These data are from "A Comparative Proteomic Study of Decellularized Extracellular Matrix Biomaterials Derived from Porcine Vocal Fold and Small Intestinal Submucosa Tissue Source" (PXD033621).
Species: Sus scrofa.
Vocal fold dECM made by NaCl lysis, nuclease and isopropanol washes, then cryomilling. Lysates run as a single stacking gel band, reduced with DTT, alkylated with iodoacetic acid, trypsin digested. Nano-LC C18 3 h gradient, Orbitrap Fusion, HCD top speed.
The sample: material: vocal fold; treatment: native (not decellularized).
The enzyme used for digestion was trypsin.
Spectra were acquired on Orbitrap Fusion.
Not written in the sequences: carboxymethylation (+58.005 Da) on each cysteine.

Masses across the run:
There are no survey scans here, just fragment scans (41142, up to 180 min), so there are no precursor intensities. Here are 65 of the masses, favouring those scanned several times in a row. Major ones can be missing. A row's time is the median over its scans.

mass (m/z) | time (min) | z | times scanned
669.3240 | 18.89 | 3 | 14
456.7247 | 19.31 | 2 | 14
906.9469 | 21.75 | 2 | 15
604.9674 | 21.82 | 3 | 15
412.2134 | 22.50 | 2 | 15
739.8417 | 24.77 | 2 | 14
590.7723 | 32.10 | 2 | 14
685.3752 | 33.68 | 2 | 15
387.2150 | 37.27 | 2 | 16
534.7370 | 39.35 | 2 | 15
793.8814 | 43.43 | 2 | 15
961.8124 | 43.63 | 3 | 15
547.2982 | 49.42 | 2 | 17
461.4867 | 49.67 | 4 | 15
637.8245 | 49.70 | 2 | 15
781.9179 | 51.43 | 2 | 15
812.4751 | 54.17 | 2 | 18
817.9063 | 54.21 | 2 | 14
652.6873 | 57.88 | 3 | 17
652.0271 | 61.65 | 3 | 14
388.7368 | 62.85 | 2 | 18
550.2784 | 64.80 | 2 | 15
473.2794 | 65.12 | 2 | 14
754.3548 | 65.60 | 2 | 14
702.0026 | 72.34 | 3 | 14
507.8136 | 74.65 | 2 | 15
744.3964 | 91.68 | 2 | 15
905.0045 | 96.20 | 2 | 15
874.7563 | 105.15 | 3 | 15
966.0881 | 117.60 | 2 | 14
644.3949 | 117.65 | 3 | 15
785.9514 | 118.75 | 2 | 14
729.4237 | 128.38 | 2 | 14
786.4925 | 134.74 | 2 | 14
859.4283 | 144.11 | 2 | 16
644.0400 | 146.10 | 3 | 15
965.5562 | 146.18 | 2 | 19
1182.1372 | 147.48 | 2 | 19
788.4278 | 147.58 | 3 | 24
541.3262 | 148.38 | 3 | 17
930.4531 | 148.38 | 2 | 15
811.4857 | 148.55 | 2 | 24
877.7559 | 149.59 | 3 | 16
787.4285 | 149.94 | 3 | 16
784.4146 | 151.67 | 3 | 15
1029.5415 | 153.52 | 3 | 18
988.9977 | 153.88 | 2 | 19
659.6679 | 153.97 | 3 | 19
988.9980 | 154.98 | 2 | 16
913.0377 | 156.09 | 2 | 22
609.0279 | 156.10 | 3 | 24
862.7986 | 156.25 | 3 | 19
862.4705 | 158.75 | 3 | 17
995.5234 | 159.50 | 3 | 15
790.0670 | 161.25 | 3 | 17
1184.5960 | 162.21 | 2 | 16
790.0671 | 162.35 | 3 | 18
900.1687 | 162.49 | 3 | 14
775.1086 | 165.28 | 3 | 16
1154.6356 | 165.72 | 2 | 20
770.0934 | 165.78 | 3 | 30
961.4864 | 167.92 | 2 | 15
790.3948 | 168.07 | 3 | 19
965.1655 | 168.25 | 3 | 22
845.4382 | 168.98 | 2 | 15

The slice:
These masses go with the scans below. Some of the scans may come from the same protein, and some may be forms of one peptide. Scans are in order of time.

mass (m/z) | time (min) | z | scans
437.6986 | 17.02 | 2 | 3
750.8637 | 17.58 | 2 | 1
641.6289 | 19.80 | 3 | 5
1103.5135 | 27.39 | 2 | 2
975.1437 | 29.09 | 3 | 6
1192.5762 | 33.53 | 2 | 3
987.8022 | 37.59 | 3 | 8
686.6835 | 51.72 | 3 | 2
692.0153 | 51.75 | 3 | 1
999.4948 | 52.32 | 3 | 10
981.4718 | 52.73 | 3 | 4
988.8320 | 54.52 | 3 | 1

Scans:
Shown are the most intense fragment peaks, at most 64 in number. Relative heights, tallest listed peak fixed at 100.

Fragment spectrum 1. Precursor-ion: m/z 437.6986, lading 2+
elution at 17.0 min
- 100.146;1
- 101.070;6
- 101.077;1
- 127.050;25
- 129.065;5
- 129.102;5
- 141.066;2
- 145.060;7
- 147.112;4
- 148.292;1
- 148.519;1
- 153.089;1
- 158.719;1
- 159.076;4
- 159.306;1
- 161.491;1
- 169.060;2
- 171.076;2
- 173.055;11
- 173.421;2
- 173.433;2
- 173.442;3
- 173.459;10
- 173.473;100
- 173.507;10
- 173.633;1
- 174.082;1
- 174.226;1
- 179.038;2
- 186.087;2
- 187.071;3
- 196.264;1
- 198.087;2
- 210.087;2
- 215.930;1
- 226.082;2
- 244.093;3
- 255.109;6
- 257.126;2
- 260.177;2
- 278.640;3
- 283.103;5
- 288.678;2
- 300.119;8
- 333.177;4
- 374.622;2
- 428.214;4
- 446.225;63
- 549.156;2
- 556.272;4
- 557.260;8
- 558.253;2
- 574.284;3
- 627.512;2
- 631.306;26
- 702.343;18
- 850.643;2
Proposed peptide: GDAGQP(ox)GEK
Probability: 90%
Interpreted peaks:
| m/z | ion |
|---|---|
| 446.225 | y4 |
| 631.306 | y6 |
| 702.343 | y7 |
| 173.055 | b2 |
| 300.119 | internal P(ox)GE |
| 557.260 | y5-NH3 |
| 145.060 | a2 |
| 101.070 | immonium Q |
| 283.103 | b4-H2O |
| 129.102 | y1-H2O |
| 129.065 | internal AG |
| 159.076 | internal DA-CO |
| 428.214 | y4-H2O |
| 333.177 | y3 |
| 556.272 | y5-H2O |
| 147.112 | y1 |
| 187.071 | internal DA |
| 244.093 | b3 |
| 278.640 | y5-H2O++ |
| 574.284 | y5 |
| 186.087 | internal GQ |
| 226.082 | b3-H2O |
| 257.126 | internal AGQ |
| 171.076 | internal P(ox)G |

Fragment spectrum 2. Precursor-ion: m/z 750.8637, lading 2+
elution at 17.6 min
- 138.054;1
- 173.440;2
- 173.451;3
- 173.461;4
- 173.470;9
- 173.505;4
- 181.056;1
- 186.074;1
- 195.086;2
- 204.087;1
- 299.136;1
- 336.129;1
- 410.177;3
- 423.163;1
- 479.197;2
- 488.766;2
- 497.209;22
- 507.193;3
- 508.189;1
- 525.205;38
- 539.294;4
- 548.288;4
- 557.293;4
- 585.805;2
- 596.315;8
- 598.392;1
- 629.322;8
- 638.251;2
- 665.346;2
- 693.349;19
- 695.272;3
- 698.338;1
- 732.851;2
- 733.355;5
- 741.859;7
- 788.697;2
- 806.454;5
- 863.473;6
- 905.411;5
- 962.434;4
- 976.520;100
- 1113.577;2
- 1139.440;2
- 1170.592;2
Proposed peptide: DGASGHP(ox)GPIGPP(ox)GPR
Probability: 65%
Interpreted peaks:
| m/z | ion |
|---|---|
| 976.520 | y10 |
| 525.205 | b6 |
| 497.209 | a6 |
| 693.349 | y15++ |
| 596.315 | y6 |
| 629.322 | y13++ |
| 741.859 | precursor-H2O++ |
| 863.473 | y9 |
| 806.454 | y8 |
| 905.411 | b10 |
| 557.293 | y11++ |
| 539.294 | y5 |
| 962.434 | b11 |
| 507.193 | b6-H2O |
| 695.272 | b8 |
| 638.251 | b7 |
| 195.086 | internal GH |
| 1113.577 | y11 |
| 1170.592 | y12 |
| 488.766 | y10++ |
| 585.805 | y12++ |

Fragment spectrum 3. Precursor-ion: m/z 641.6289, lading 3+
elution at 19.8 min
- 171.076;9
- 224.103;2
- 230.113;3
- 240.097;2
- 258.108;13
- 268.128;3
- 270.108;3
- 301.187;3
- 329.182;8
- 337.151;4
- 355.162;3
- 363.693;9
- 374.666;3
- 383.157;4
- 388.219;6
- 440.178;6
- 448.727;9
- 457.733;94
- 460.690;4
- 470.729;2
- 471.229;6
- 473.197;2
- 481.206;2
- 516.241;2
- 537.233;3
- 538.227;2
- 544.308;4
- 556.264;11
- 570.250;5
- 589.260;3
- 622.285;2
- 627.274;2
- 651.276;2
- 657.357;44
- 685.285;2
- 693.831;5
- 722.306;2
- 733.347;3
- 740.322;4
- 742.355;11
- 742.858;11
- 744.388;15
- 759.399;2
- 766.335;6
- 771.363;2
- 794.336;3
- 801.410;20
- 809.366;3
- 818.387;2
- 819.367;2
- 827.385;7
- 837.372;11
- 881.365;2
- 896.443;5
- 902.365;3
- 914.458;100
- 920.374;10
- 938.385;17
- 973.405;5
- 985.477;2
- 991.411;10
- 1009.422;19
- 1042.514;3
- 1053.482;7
Proposed peptide: DGPP(ox)GPP(ox)GSSGAP(ox)GSP(ox)GVSGPK
Probability: 75%
Interpreted peaks:
| m/z | ion |
|---|---|
| 914.458 | y10 |
| 457.733 | y10++ |
| 657.357 | y7 |
| 801.410 | y9 |
| 1009.422 | b12 |
| 938.385 | b11 |
| 744.388 | y8 |
| 258.108 | internal P(ox)GS |
| 742.858 | y17++ isotope |
| 742.355 | y17++ |
| 991.411 | b12-H2O |
| 920.374 | b11-H2O |
| 171.076 | internal P(ox)G |
| 448.727 | y10-H2O++ |
| 363.693 | y8-H2O++ |
| 329.182 | y7++ |
| 827.385 | y19++ |
| 388.219 | y4 |
| 766.335 | a9 |
| 440.178 | b5 |
| 896.443 | y10-H2O |
| 693.831 | y16++ |
| 383.157 | b4 |
| 544.308 | y6 |
| 270.108 | b3 |
| 301.187 | y3 |
| 794.336 | b9 |
| 537.233 | b6 |
| 268.128 | internal GPP(ox) |
| 733.347 | y17-H2O++ |
| 1042.514 | y12 |
| 355.162 | a4 |
| 818.387 | y19-H2O++ |
| 881.365 | b10 |
| 473.197 | internal P(ox)GSSGA |
| 240.097 | internal P(ox)GS-H2O |

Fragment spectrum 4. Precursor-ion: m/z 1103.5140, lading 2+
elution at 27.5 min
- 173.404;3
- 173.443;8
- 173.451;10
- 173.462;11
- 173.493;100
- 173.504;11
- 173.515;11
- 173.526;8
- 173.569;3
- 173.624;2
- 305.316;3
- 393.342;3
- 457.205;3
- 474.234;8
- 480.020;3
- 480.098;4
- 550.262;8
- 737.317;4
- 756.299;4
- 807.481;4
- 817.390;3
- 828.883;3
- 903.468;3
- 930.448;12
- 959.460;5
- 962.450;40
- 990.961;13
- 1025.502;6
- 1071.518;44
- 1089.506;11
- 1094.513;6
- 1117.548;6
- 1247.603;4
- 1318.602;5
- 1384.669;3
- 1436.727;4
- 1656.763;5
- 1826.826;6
Proposed peptide: GPAGPP(ox)GPP(ox)GAAGTP(ox)GLQGM(ox)P(ox)GER
Probability: 35%
Interpreted peaks:
| m/z | ion |
|---|---|
| 1071.518 | precursor-CH4SO++ |
| 962.450 | y20++ |
| 990.961 | y21++ |
| 930.448 | y20-CH4SO++ |
| 1089.506 | y10 |
| 474.234 | y4 |
| 550.262 | b7 |
| 1117.548 | b14 |
| 1826.826 | y19 |
| 1094.513 | precursor-H2O++ |
| 1025.502 | y10-CH4SO |
| 1656.763 | y17 |
| 959.460 | b12 |
| 1318.602 | y13 |
| 457.205 | y4-NH3 |
| 828.883 | y17++ |
| 817.390 | b10 |

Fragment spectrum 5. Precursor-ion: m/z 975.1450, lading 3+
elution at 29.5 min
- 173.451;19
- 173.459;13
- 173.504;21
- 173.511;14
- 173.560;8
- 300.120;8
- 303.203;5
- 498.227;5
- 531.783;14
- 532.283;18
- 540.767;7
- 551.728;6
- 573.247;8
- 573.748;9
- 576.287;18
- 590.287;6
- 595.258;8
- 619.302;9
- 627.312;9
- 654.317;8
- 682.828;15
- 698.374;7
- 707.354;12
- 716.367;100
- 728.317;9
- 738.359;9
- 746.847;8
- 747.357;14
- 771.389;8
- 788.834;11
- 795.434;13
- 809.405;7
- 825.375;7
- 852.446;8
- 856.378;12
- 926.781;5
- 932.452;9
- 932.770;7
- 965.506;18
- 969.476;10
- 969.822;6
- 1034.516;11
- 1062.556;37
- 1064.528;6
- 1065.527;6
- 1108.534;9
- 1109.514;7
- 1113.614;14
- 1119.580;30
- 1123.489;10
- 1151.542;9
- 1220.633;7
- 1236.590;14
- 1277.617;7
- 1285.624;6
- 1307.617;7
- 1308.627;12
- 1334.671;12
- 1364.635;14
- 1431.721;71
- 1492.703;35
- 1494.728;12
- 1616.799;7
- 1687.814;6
Proposed peptide: GAP(ox)GEKGEGGPP(ox)GIAGQPGGTGPP(ox)GPP(ox)GPQGVK
Probability: 35%
Interpreted peaks:
| m/z | ion |
|---|---|
| 716.367 | y16++ |
| 1431.721 | y16 |
| 1062.556 | y11 |
| 1492.703 | b17 |
| 1119.580 | y12 |
| 965.506 | y10 |
| 532.283 | y11++ isotope |
| 682.828 | b16++ |
| 1364.635 | b16 |
| 1236.590 | b14 |
| 531.783 | y11++ |
| 795.434 | y8 |
| 856.378 | b10 |
| 1308.627 | b15 isotope |
| 1334.671 | y15 |
| 707.354 | y16-H2O++ |
| 1034.516 | y23++ |
| 1123.489 | b13 |
| 969.476 | precursor-NH3+++ |
| 932.452 | y31+++ |
| 771.389 | y17-H2O++ |
| 852.446 | y9 |
| 654.317 | b15++ |
| 300.120 | internal P(ox)GE |
| 746.847 | b17++ |
| 1307.617 | b15 |
| 1616.799 | y18 |
| 698.374 | y7 |
| 1220.633 | y13 |
| 1687.814 | y19 |
| 303.203 | y3 |

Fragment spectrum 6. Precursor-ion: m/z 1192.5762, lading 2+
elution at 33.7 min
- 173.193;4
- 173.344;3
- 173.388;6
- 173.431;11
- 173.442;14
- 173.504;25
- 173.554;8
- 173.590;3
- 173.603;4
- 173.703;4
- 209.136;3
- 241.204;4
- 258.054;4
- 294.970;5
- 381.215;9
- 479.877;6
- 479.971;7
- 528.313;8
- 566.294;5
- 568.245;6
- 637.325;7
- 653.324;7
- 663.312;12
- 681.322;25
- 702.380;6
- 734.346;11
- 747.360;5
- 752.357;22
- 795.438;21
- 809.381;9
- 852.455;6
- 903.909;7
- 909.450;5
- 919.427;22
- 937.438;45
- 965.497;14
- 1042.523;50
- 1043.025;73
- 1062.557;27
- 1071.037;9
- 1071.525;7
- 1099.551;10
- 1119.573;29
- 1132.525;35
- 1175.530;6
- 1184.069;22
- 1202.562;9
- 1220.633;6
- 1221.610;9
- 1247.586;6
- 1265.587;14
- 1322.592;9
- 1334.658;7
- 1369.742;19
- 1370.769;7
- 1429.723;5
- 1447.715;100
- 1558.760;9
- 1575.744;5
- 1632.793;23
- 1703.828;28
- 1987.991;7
Proposed peptide: GEGGPP(ox)GIAGQP(ox)GGTGPP(ox)GPP(ox)GPQGVK
Probability: 65%
Interpreted peaks:
| m/z | ion |
|---|---|
| 1447.715 | y16 |
| 1043.025 | y23++ isotope |
| 1042.523 | y23++ |
| 937.438 | b11 |
| 1119.573 | y12 |
| 1703.828 | y19 |
| 1062.557 | y11 |
| 681.322 | b8 |
| 1632.793 | y18 |
| 1184.069 | precursor-NH3++ |
| 752.357 | b9 |
| 919.427 | b11-H2O |
| 795.438 | y8 |
| 965.497 | y10 |
| 1265.587 | b15 |
| 663.312 | b8-H2O |
| 734.346 | b9-H2O |
| 1099.551 | y25++ |
| 1558.760 | y17-NH3 |
| 1071.037 | y24++ |
| 1322.592 | b16 |
| 381.215 | internal PP(ox)GI |
| 809.381 | b10 |
| 528.313 | y5 |
| 653.324 | a8 |
| 1334.658 | y15 |
| 852.455 | y9 |
| 1220.633 | y13 |
| 1247.586 | b15-H2O |
| 568.245 | b7 |
| 1429.723 | y16-H2O |

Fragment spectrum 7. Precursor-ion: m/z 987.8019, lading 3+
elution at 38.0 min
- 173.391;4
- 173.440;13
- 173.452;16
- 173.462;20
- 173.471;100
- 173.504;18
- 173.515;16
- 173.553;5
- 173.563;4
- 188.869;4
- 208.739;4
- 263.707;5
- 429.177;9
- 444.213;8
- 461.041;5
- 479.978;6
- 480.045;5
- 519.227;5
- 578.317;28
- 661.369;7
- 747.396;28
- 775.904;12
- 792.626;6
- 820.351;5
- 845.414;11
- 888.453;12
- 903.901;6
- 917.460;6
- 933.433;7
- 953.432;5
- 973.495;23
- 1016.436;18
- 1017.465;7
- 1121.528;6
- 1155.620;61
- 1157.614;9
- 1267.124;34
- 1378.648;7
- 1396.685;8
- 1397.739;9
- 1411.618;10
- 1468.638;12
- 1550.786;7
Proposed peptide: GDAGQP(ox)GEKGSP(ox)GP(ox)QGPP(ox)GAP(ox)GPGGISGITGAR
Probability: 20%
Close rivals: GDAGQP(ox)GEKGSP(ox)GP(ox)QGPP(ox)GAPGP(ox)GGISGITGAR (20%)
Interpreted peaks, assuming the first:
| m/z | ion |
|---|---|
| 1155.620 | y13 |
| 1267.124 | y28++ |
| 578.317 | y13++ |
| 747.396 | y17++ |
| 775.904 | y18++ |
| 1468.638 | b16 |
| 1411.618 | b15 |
| 429.177 | b5 |
| 661.369 | y7 |
| 1550.786 | y18 |
| 903.901 | b20++ |

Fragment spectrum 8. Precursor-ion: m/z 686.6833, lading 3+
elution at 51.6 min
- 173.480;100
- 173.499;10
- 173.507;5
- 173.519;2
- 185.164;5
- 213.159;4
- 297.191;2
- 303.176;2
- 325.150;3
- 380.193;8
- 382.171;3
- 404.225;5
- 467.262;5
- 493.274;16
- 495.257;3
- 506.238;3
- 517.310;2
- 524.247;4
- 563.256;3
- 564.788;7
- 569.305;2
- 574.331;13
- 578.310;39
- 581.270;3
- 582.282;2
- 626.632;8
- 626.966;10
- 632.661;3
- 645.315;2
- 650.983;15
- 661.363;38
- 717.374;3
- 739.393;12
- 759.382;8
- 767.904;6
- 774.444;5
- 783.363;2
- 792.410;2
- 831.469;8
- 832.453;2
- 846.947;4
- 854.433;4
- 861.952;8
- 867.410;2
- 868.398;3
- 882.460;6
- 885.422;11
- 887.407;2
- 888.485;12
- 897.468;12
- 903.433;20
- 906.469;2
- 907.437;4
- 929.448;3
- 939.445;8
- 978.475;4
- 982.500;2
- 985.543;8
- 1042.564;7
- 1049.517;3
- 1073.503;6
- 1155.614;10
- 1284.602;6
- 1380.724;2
Proposed peptide: GSPGPQGPPGAP(ox)GPGGISGITGAR
Probability: 90%
Interpreted peaks:
| m/z | ion |
|---|---|
| 578.310 | y13++ |
| 661.363 | y7 |
| 903.433 | b11 |
| 493.274 | y11++ |
| 574.331 | y6 |
| 739.393 | y17++ |
| 888.485 | y10 |
| 885.422 | b11-H2O |
| 1155.614 | y13 |
| 380.193 | internal PGPQ |
| 831.469 | y9 |
| 985.543 | y11 |
| 1042.564 | y12 |
| 1073.503 | b13 |
| 767.904 | y18++ |
| 1284.602 | b16 |
| 404.225 | y4 |
| 774.444 | y8 |
| 524.247 | b6 |
| 581.270 | b7 |
| 382.171 | internal P(ox)GPGG |
| 495.257 | internal P(ox)GPGGI |
| 325.150 | internal P(ox)GPG |
| 506.238 | b6-H2O |
| 563.256 | b7-H2O |
| 517.310 | y5 |
| 303.176 | y3 |
| 569.305 | y13-H2O++ |
| 1380.724 | y16 |

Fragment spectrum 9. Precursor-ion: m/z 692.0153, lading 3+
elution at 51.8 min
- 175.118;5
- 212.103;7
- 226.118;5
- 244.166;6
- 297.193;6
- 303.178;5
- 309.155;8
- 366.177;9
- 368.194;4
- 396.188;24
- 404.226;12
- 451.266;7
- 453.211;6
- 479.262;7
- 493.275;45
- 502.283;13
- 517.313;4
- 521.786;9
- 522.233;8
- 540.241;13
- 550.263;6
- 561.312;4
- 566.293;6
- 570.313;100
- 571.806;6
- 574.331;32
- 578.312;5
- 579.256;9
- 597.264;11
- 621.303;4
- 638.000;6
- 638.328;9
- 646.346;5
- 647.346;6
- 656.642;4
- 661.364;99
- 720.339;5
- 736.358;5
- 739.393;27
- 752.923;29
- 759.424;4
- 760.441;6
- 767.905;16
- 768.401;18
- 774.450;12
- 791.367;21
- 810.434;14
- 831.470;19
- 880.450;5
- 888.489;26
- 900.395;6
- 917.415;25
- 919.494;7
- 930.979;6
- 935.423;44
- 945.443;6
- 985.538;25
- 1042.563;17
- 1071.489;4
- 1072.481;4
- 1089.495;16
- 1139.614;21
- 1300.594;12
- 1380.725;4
Relative to scan 8, this peptide measures about 16.00 Da heavier. Recurring here: scan 8's y9, y10, y11, y11++, y12, y16, y17++ and y18++. Shifted by that mass: that scan's b6 to 540.241, b7 to 597.264, b13 to 1089.495, b16 to 1300.594.
Proposed peptide: GSP(ox)GPQGPP(ox)GAPGPGGISGITGAR
Probability: 65%
Interpreted peaks:
| m/z | ion |
|---|---|
| 570.313 | y13++ |
| 661.364 | y7 |
| 493.275 | y11++ |
| 935.423 | b11 |
| 574.331 | y6 |
| 739.393 | y17++ |
| 888.489 | y10 |
| 917.415 | b11-H2O |
| 985.538 | y11 |
| 396.188 | internal P(ox)GPQ |
| 1139.614 | y13 |
| 831.470 | y9 |
| 768.401 | y18++ isotope |
| 1042.563 | y12 |
| 1089.495 | b13 |
| 767.905 | y18++ |
| 540.241 | b6 |
| 1300.594 | b16 |
| 404.226 | y4 |
| 774.450 | y8 |
| 597.264 | b7 |
| 521.786 | y12++ |
| 366.177 | internal PGPGG |
| 579.256 | b7-H2O |
| 522.233 | b6-H2O |
| 309.155 | internal PGPG |
| 479.262 | internal PGPGGI |
| 212.103 | internal GPG |
| 453.211 | internal P(ox)GPQG |
| 550.263 | internal P(ox)GPQGP |
| 175.118 | y1 |
| 303.178 | y3 |
| 226.118 | internal PQ |
| 1380.725 | y16 |
| 1072.481 | b13-NH3 |
| 561.312 | y13-H2O++ |
| 517.313 | y5 |
| 1071.489 | b13-H2O |

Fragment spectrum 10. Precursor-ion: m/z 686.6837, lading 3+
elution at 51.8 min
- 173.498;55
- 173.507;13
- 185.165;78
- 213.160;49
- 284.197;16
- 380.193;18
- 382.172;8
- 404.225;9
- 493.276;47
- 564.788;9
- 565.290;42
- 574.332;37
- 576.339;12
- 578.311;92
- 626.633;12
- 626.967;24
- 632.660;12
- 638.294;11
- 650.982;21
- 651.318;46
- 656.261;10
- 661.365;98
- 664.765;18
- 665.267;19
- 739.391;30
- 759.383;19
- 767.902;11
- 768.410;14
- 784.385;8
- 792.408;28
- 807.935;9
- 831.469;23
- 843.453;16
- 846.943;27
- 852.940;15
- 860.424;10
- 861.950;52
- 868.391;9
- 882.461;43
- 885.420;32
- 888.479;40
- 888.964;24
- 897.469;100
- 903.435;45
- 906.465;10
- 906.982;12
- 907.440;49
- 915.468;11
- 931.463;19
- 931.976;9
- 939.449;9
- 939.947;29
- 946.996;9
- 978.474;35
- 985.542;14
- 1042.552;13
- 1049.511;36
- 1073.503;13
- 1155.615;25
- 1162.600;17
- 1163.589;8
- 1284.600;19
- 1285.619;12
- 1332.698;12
Proposed peptide: GSPGPQGPPGAP(ox)GPGGISGITGAR
Probability: 40%
Interpreted peaks:
| m/z | ion |
|---|---|
| 661.365 | y7 |
| 578.311 | y13++ |
| 493.276 | y11++ |
| 903.435 | b11 |
| 574.332 | y6 |
| 885.420 | b11-H2O |
| 739.391 | y17++ |
| 1155.615 | y13 |
| 831.469 | y9 |
| 1284.600 | b16 |
| 759.383 | y18-NH3++ |
| 380.193 | internal PGPQ |
| 985.542 | y11 |
| 768.410 | y18++ isotope |
| 1073.503 | b13 |
| 767.902 | y18++ |
| 404.225 | y4 |
| 382.172 | internal P(ox)GPGG |

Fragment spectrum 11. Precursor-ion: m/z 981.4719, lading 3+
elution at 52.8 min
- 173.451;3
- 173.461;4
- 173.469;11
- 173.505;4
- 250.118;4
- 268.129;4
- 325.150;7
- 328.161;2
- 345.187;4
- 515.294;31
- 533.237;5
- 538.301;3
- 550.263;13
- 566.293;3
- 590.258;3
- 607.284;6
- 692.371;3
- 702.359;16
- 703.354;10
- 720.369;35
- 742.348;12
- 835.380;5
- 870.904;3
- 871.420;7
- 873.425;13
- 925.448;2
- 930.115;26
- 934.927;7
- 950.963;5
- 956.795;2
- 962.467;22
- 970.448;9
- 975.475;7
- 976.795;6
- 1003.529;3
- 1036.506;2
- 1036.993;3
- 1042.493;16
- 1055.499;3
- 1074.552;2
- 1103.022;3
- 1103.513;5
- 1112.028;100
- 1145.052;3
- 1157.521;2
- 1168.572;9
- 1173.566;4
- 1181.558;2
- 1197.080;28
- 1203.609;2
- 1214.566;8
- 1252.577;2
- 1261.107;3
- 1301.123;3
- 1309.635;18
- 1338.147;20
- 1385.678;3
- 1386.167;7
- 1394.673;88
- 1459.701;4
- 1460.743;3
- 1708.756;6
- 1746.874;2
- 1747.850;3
Proposed peptide: GPP(ox)GPQGLP(ox)GLAGAAGEP(ox)GRDGNPGSDGLP(ox)GR
Probability: 75%
Interpreted peaks:
| m/z | ion |
|---|---|
| 1112.028 | y24++ |
| 1394.673 | y30++ |
| 720.369 | b8 |
| 515.294 | y5 |
| 1197.080 | y26++ |
| 930.115 | y30+++ |
| 962.467 | y31+++ |
| 1338.147 | y29++ |
| 1309.635 | y28++ |
| 1042.493 | y11 |
| 702.359 | b8-H2O |
| 550.263 | b6 |
| 742.348 | y15++ |
| 970.448 | y21++ |
| 1168.572 | y25++ |
| 1214.566 | b27++ |
| 325.150 | b4 |
| 934.927 | y20++ |
| 871.420 | y9 |
| 975.475 | precursor-H2O+++ |
| 1386.167 | y30-NH3++ |
| 607.284 | b7 |
| 835.380 | y17++ |
| 950.963 | b21++ |
| 533.237 | b6-NH3 |
| 1103.513 | y24-NH3++ |
| 1459.701 | b17 |
| 268.129 | b3 |
| 345.187 | y3 |
| 250.118 | b3-H2O |
| 1055.499 | y23++ |
| 1301.123 | y28-NH3++ |
| 870.904 | y18++ |
| 1385.678 | y30-H2O++ |
| 692.371 | a8 |
| 1261.107 | y27++ |
| 566.293 | internal P(ox)GPQGL |
| 590.258 | b7-NH3 |
| 1003.529 | b11 |
| 1103.022 | y24-H2O++ |
| 328.161 | y3-NH3 |
| 1036.506 | b23++ |
| 1074.552 | b12 |
| 1252.577 | y27-NH3++ |
| 1157.521 | y12 |

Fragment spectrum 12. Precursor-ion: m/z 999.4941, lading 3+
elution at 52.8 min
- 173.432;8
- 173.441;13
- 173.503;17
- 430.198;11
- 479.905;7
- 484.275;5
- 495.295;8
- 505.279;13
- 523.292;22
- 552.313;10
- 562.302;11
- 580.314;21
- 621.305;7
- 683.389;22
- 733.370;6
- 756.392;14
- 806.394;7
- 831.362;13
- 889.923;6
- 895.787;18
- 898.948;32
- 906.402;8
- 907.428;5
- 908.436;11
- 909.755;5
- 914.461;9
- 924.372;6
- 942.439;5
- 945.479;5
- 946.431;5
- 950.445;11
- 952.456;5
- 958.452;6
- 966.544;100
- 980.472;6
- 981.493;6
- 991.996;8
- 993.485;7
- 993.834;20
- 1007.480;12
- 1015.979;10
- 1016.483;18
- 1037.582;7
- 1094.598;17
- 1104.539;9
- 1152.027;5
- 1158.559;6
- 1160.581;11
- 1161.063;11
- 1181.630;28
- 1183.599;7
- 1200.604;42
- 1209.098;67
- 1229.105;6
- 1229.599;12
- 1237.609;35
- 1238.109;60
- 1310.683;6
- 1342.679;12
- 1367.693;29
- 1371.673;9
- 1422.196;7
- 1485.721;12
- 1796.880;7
Proposed peptide: GPTGPIGPP(ox)GP(ox)AGQP(ox)GDKGESGAP(ox)GLP(ox)GIAGPR
Probability: 25%
Close rivals: GPTGPIGP(ox)P(ox)GPAGQP(ox)GDKGESGAP(ox)GLP(ox)GIAGPR (5%)
Interpreted peaks, assuming the first:
| m/z | ion |
|---|---|
| 966.544 | y10 |
| 1209.098 | y26++ |
| 1238.109 | y27++ isotope |
| 1237.609 | y27++ |
| 1367.693 | y15 |
| 1181.630 | y13 |
| 523.292 | b6 |
| 683.389 | y7 |
| 580.314 | b7 |
| 993.834 | precursor-NH3+++ |
| 1016.483 | b23++ isotope |
| 1094.598 | y12 |
| 505.279 | b6-H2O |
| 1229.599 | y27-NH3++ isotope |
| 1342.679 | y29++ |
| 562.302 | b7-H2O |
| 1160.581 | y25++ |
| 430.198 | internal DKGE |
| 908.436 | b20++ |
| 1015.979 | b23++ |
| 914.461 | y30+++ |
| 495.295 | a6 |
| 806.394 | b18-H2O++ |
| 1037.582 | y11 |
| 1310.683 | y14 |
| 980.472 | b22++ |
| 1229.105 | y27-NH3++ |

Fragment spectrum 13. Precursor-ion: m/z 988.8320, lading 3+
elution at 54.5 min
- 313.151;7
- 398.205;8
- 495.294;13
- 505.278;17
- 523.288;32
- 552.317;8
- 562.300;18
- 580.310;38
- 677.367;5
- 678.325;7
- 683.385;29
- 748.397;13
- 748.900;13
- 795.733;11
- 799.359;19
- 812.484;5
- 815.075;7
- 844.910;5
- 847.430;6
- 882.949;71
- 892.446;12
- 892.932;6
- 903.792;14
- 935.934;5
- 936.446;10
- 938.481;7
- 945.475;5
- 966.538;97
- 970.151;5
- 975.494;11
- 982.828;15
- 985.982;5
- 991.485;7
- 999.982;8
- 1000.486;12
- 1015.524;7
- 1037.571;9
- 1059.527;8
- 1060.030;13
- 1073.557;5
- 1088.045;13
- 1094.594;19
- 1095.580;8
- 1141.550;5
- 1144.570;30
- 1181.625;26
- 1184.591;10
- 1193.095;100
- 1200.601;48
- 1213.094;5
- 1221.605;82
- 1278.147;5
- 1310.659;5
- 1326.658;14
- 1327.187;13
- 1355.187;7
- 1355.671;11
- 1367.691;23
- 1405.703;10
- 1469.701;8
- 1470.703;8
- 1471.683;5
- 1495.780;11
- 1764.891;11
Proposed peptide: GPTGPIGPP(ox)GPAGQPGDKGESGAP(ox)GLP(ox)GIAGPR
Probability: 70%
Interpreted peaks:
| m/z | ion |
|---|---|
| 1193.095 | y26++ |
| 966.538 | y10 |
| 1221.605 | y27++ |
| 882.949 | y19++ |
| 1200.601 | b14 |
| 580.310 | b7 |
| 523.288 | b6 |
| 1144.570 | y25++ |
| 683.385 | y7 |
| 1181.625 | y13 |
| 1367.691 | y15 |
| 1094.594 | y12 |
| 562.300 | b7-H2O |
| 505.278 | b6-H2O |
| 982.828 | precursor-H2O+++ |
| 1326.658 | y29++ |
| 903.792 | y30+++ |
| 1088.045 | y24++ |
| 748.900 | y16++ isotope |
| 495.294 | a6 |
| 748.397 | y16++ |
| 1060.030 | y23++ isotope |
| 892.446 | b20++ |
| 1000.486 | b23++ isotope |
| 975.494 | y21++ |
| 1764.891 | y19 |
| 1495.780 | y16 |
| 1184.591 | y26-NH3++ |
| 1405.703 | y31++ |
| 1037.571 | y11 |
| 1470.703 | b17 isotope |
| 398.205 | internal PGDK |
| 1059.527 | y23++ |
| 999.982 | b23++ |
| 552.317 | a7 |
| 1469.701 | b17 |
| 313.151 | b4 |
| 1355.187 | y30++ |
| 1015.524 | b12 |
| 847.430 | b10 |
| 677.367 | b8 |
| 1310.659 | y14 |
| 1278.147 | y28++ |
| 1213.094 | y27-NH3++ |
| 1141.550 | b26++ |

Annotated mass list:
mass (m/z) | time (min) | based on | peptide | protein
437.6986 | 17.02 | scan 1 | GDAGQP(ox)GEK | COL3A1
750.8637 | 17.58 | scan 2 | DGASGHP(ox)GPIGPP(ox)GPR (uncertain) | COL3A1, if the peptide is right
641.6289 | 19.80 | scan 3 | DGPP(ox)GPP(ox)GSSGAP(ox)GSP(ox)GVSGPK (uncertain) | COL3A1, if the peptide is right
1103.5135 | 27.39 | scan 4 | GPAGPP(ox)GPP(ox)GAAGTP(ox)GLQGM(ox)P(ox)GER (only a guess) | COL3A1, if the peptide is right
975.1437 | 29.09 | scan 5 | GAP(ox)GEKGEGGPP(ox)GIAGQPGGTGPP(ox)GPP(ox)GPQGVK (only a guess) | COL3A1, if the peptide is right
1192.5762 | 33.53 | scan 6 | GEGGPP(ox)GIAGQP(ox)GGTGPP(ox)GPP(ox)GPQGVK (uncertain) | COL3A1, if the peptide is right
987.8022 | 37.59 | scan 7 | GDAGQP(ox)GEKGSP(ox)GP(ox)QGPP(ox)GAP(ox)GPGGISGITGAR (only a guess) | COL3A1, if the peptide is right
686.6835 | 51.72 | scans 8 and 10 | GSPGPQGPPGAP(ox)GPGGISGITGAR | COL3A1
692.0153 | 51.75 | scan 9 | GSP(ox)GPQGPP(ox)GAPGPGGISGITGAR (uncertain) | COL3A1, if the peptide is right
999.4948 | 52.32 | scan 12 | GPTGPIGPP(ox)GP(ox)AGQP(ox)GDKGESGAP(ox)GLP(ox)GIAGPR (only a guess) | COL3A1, if the peptide is right
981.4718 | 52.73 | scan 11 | GPP(ox)GPQGLP(ox)GLAGAAGEP(ox)GRDGNPGSDGLP(ox)GR (uncertain) | COL3A1, if the peptide is right
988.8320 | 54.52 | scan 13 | GPTGPIGPP(ox)GPAGQPGDKGESGAP(ox)GLP(ox)GIAGPR (uncertain) | COL3A1, if the peptide is right

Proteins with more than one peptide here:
- Scans 1 and 8: 2 peptides of Collagen type III alpha 1 chain (COL3A1, A0A8D2BLC3). These scans cover residues 930-962 of its 1471 residues. Scans 2, 3, 4, 5, 6, 7, 9, 10, 11, 12 and 13 may belong here too.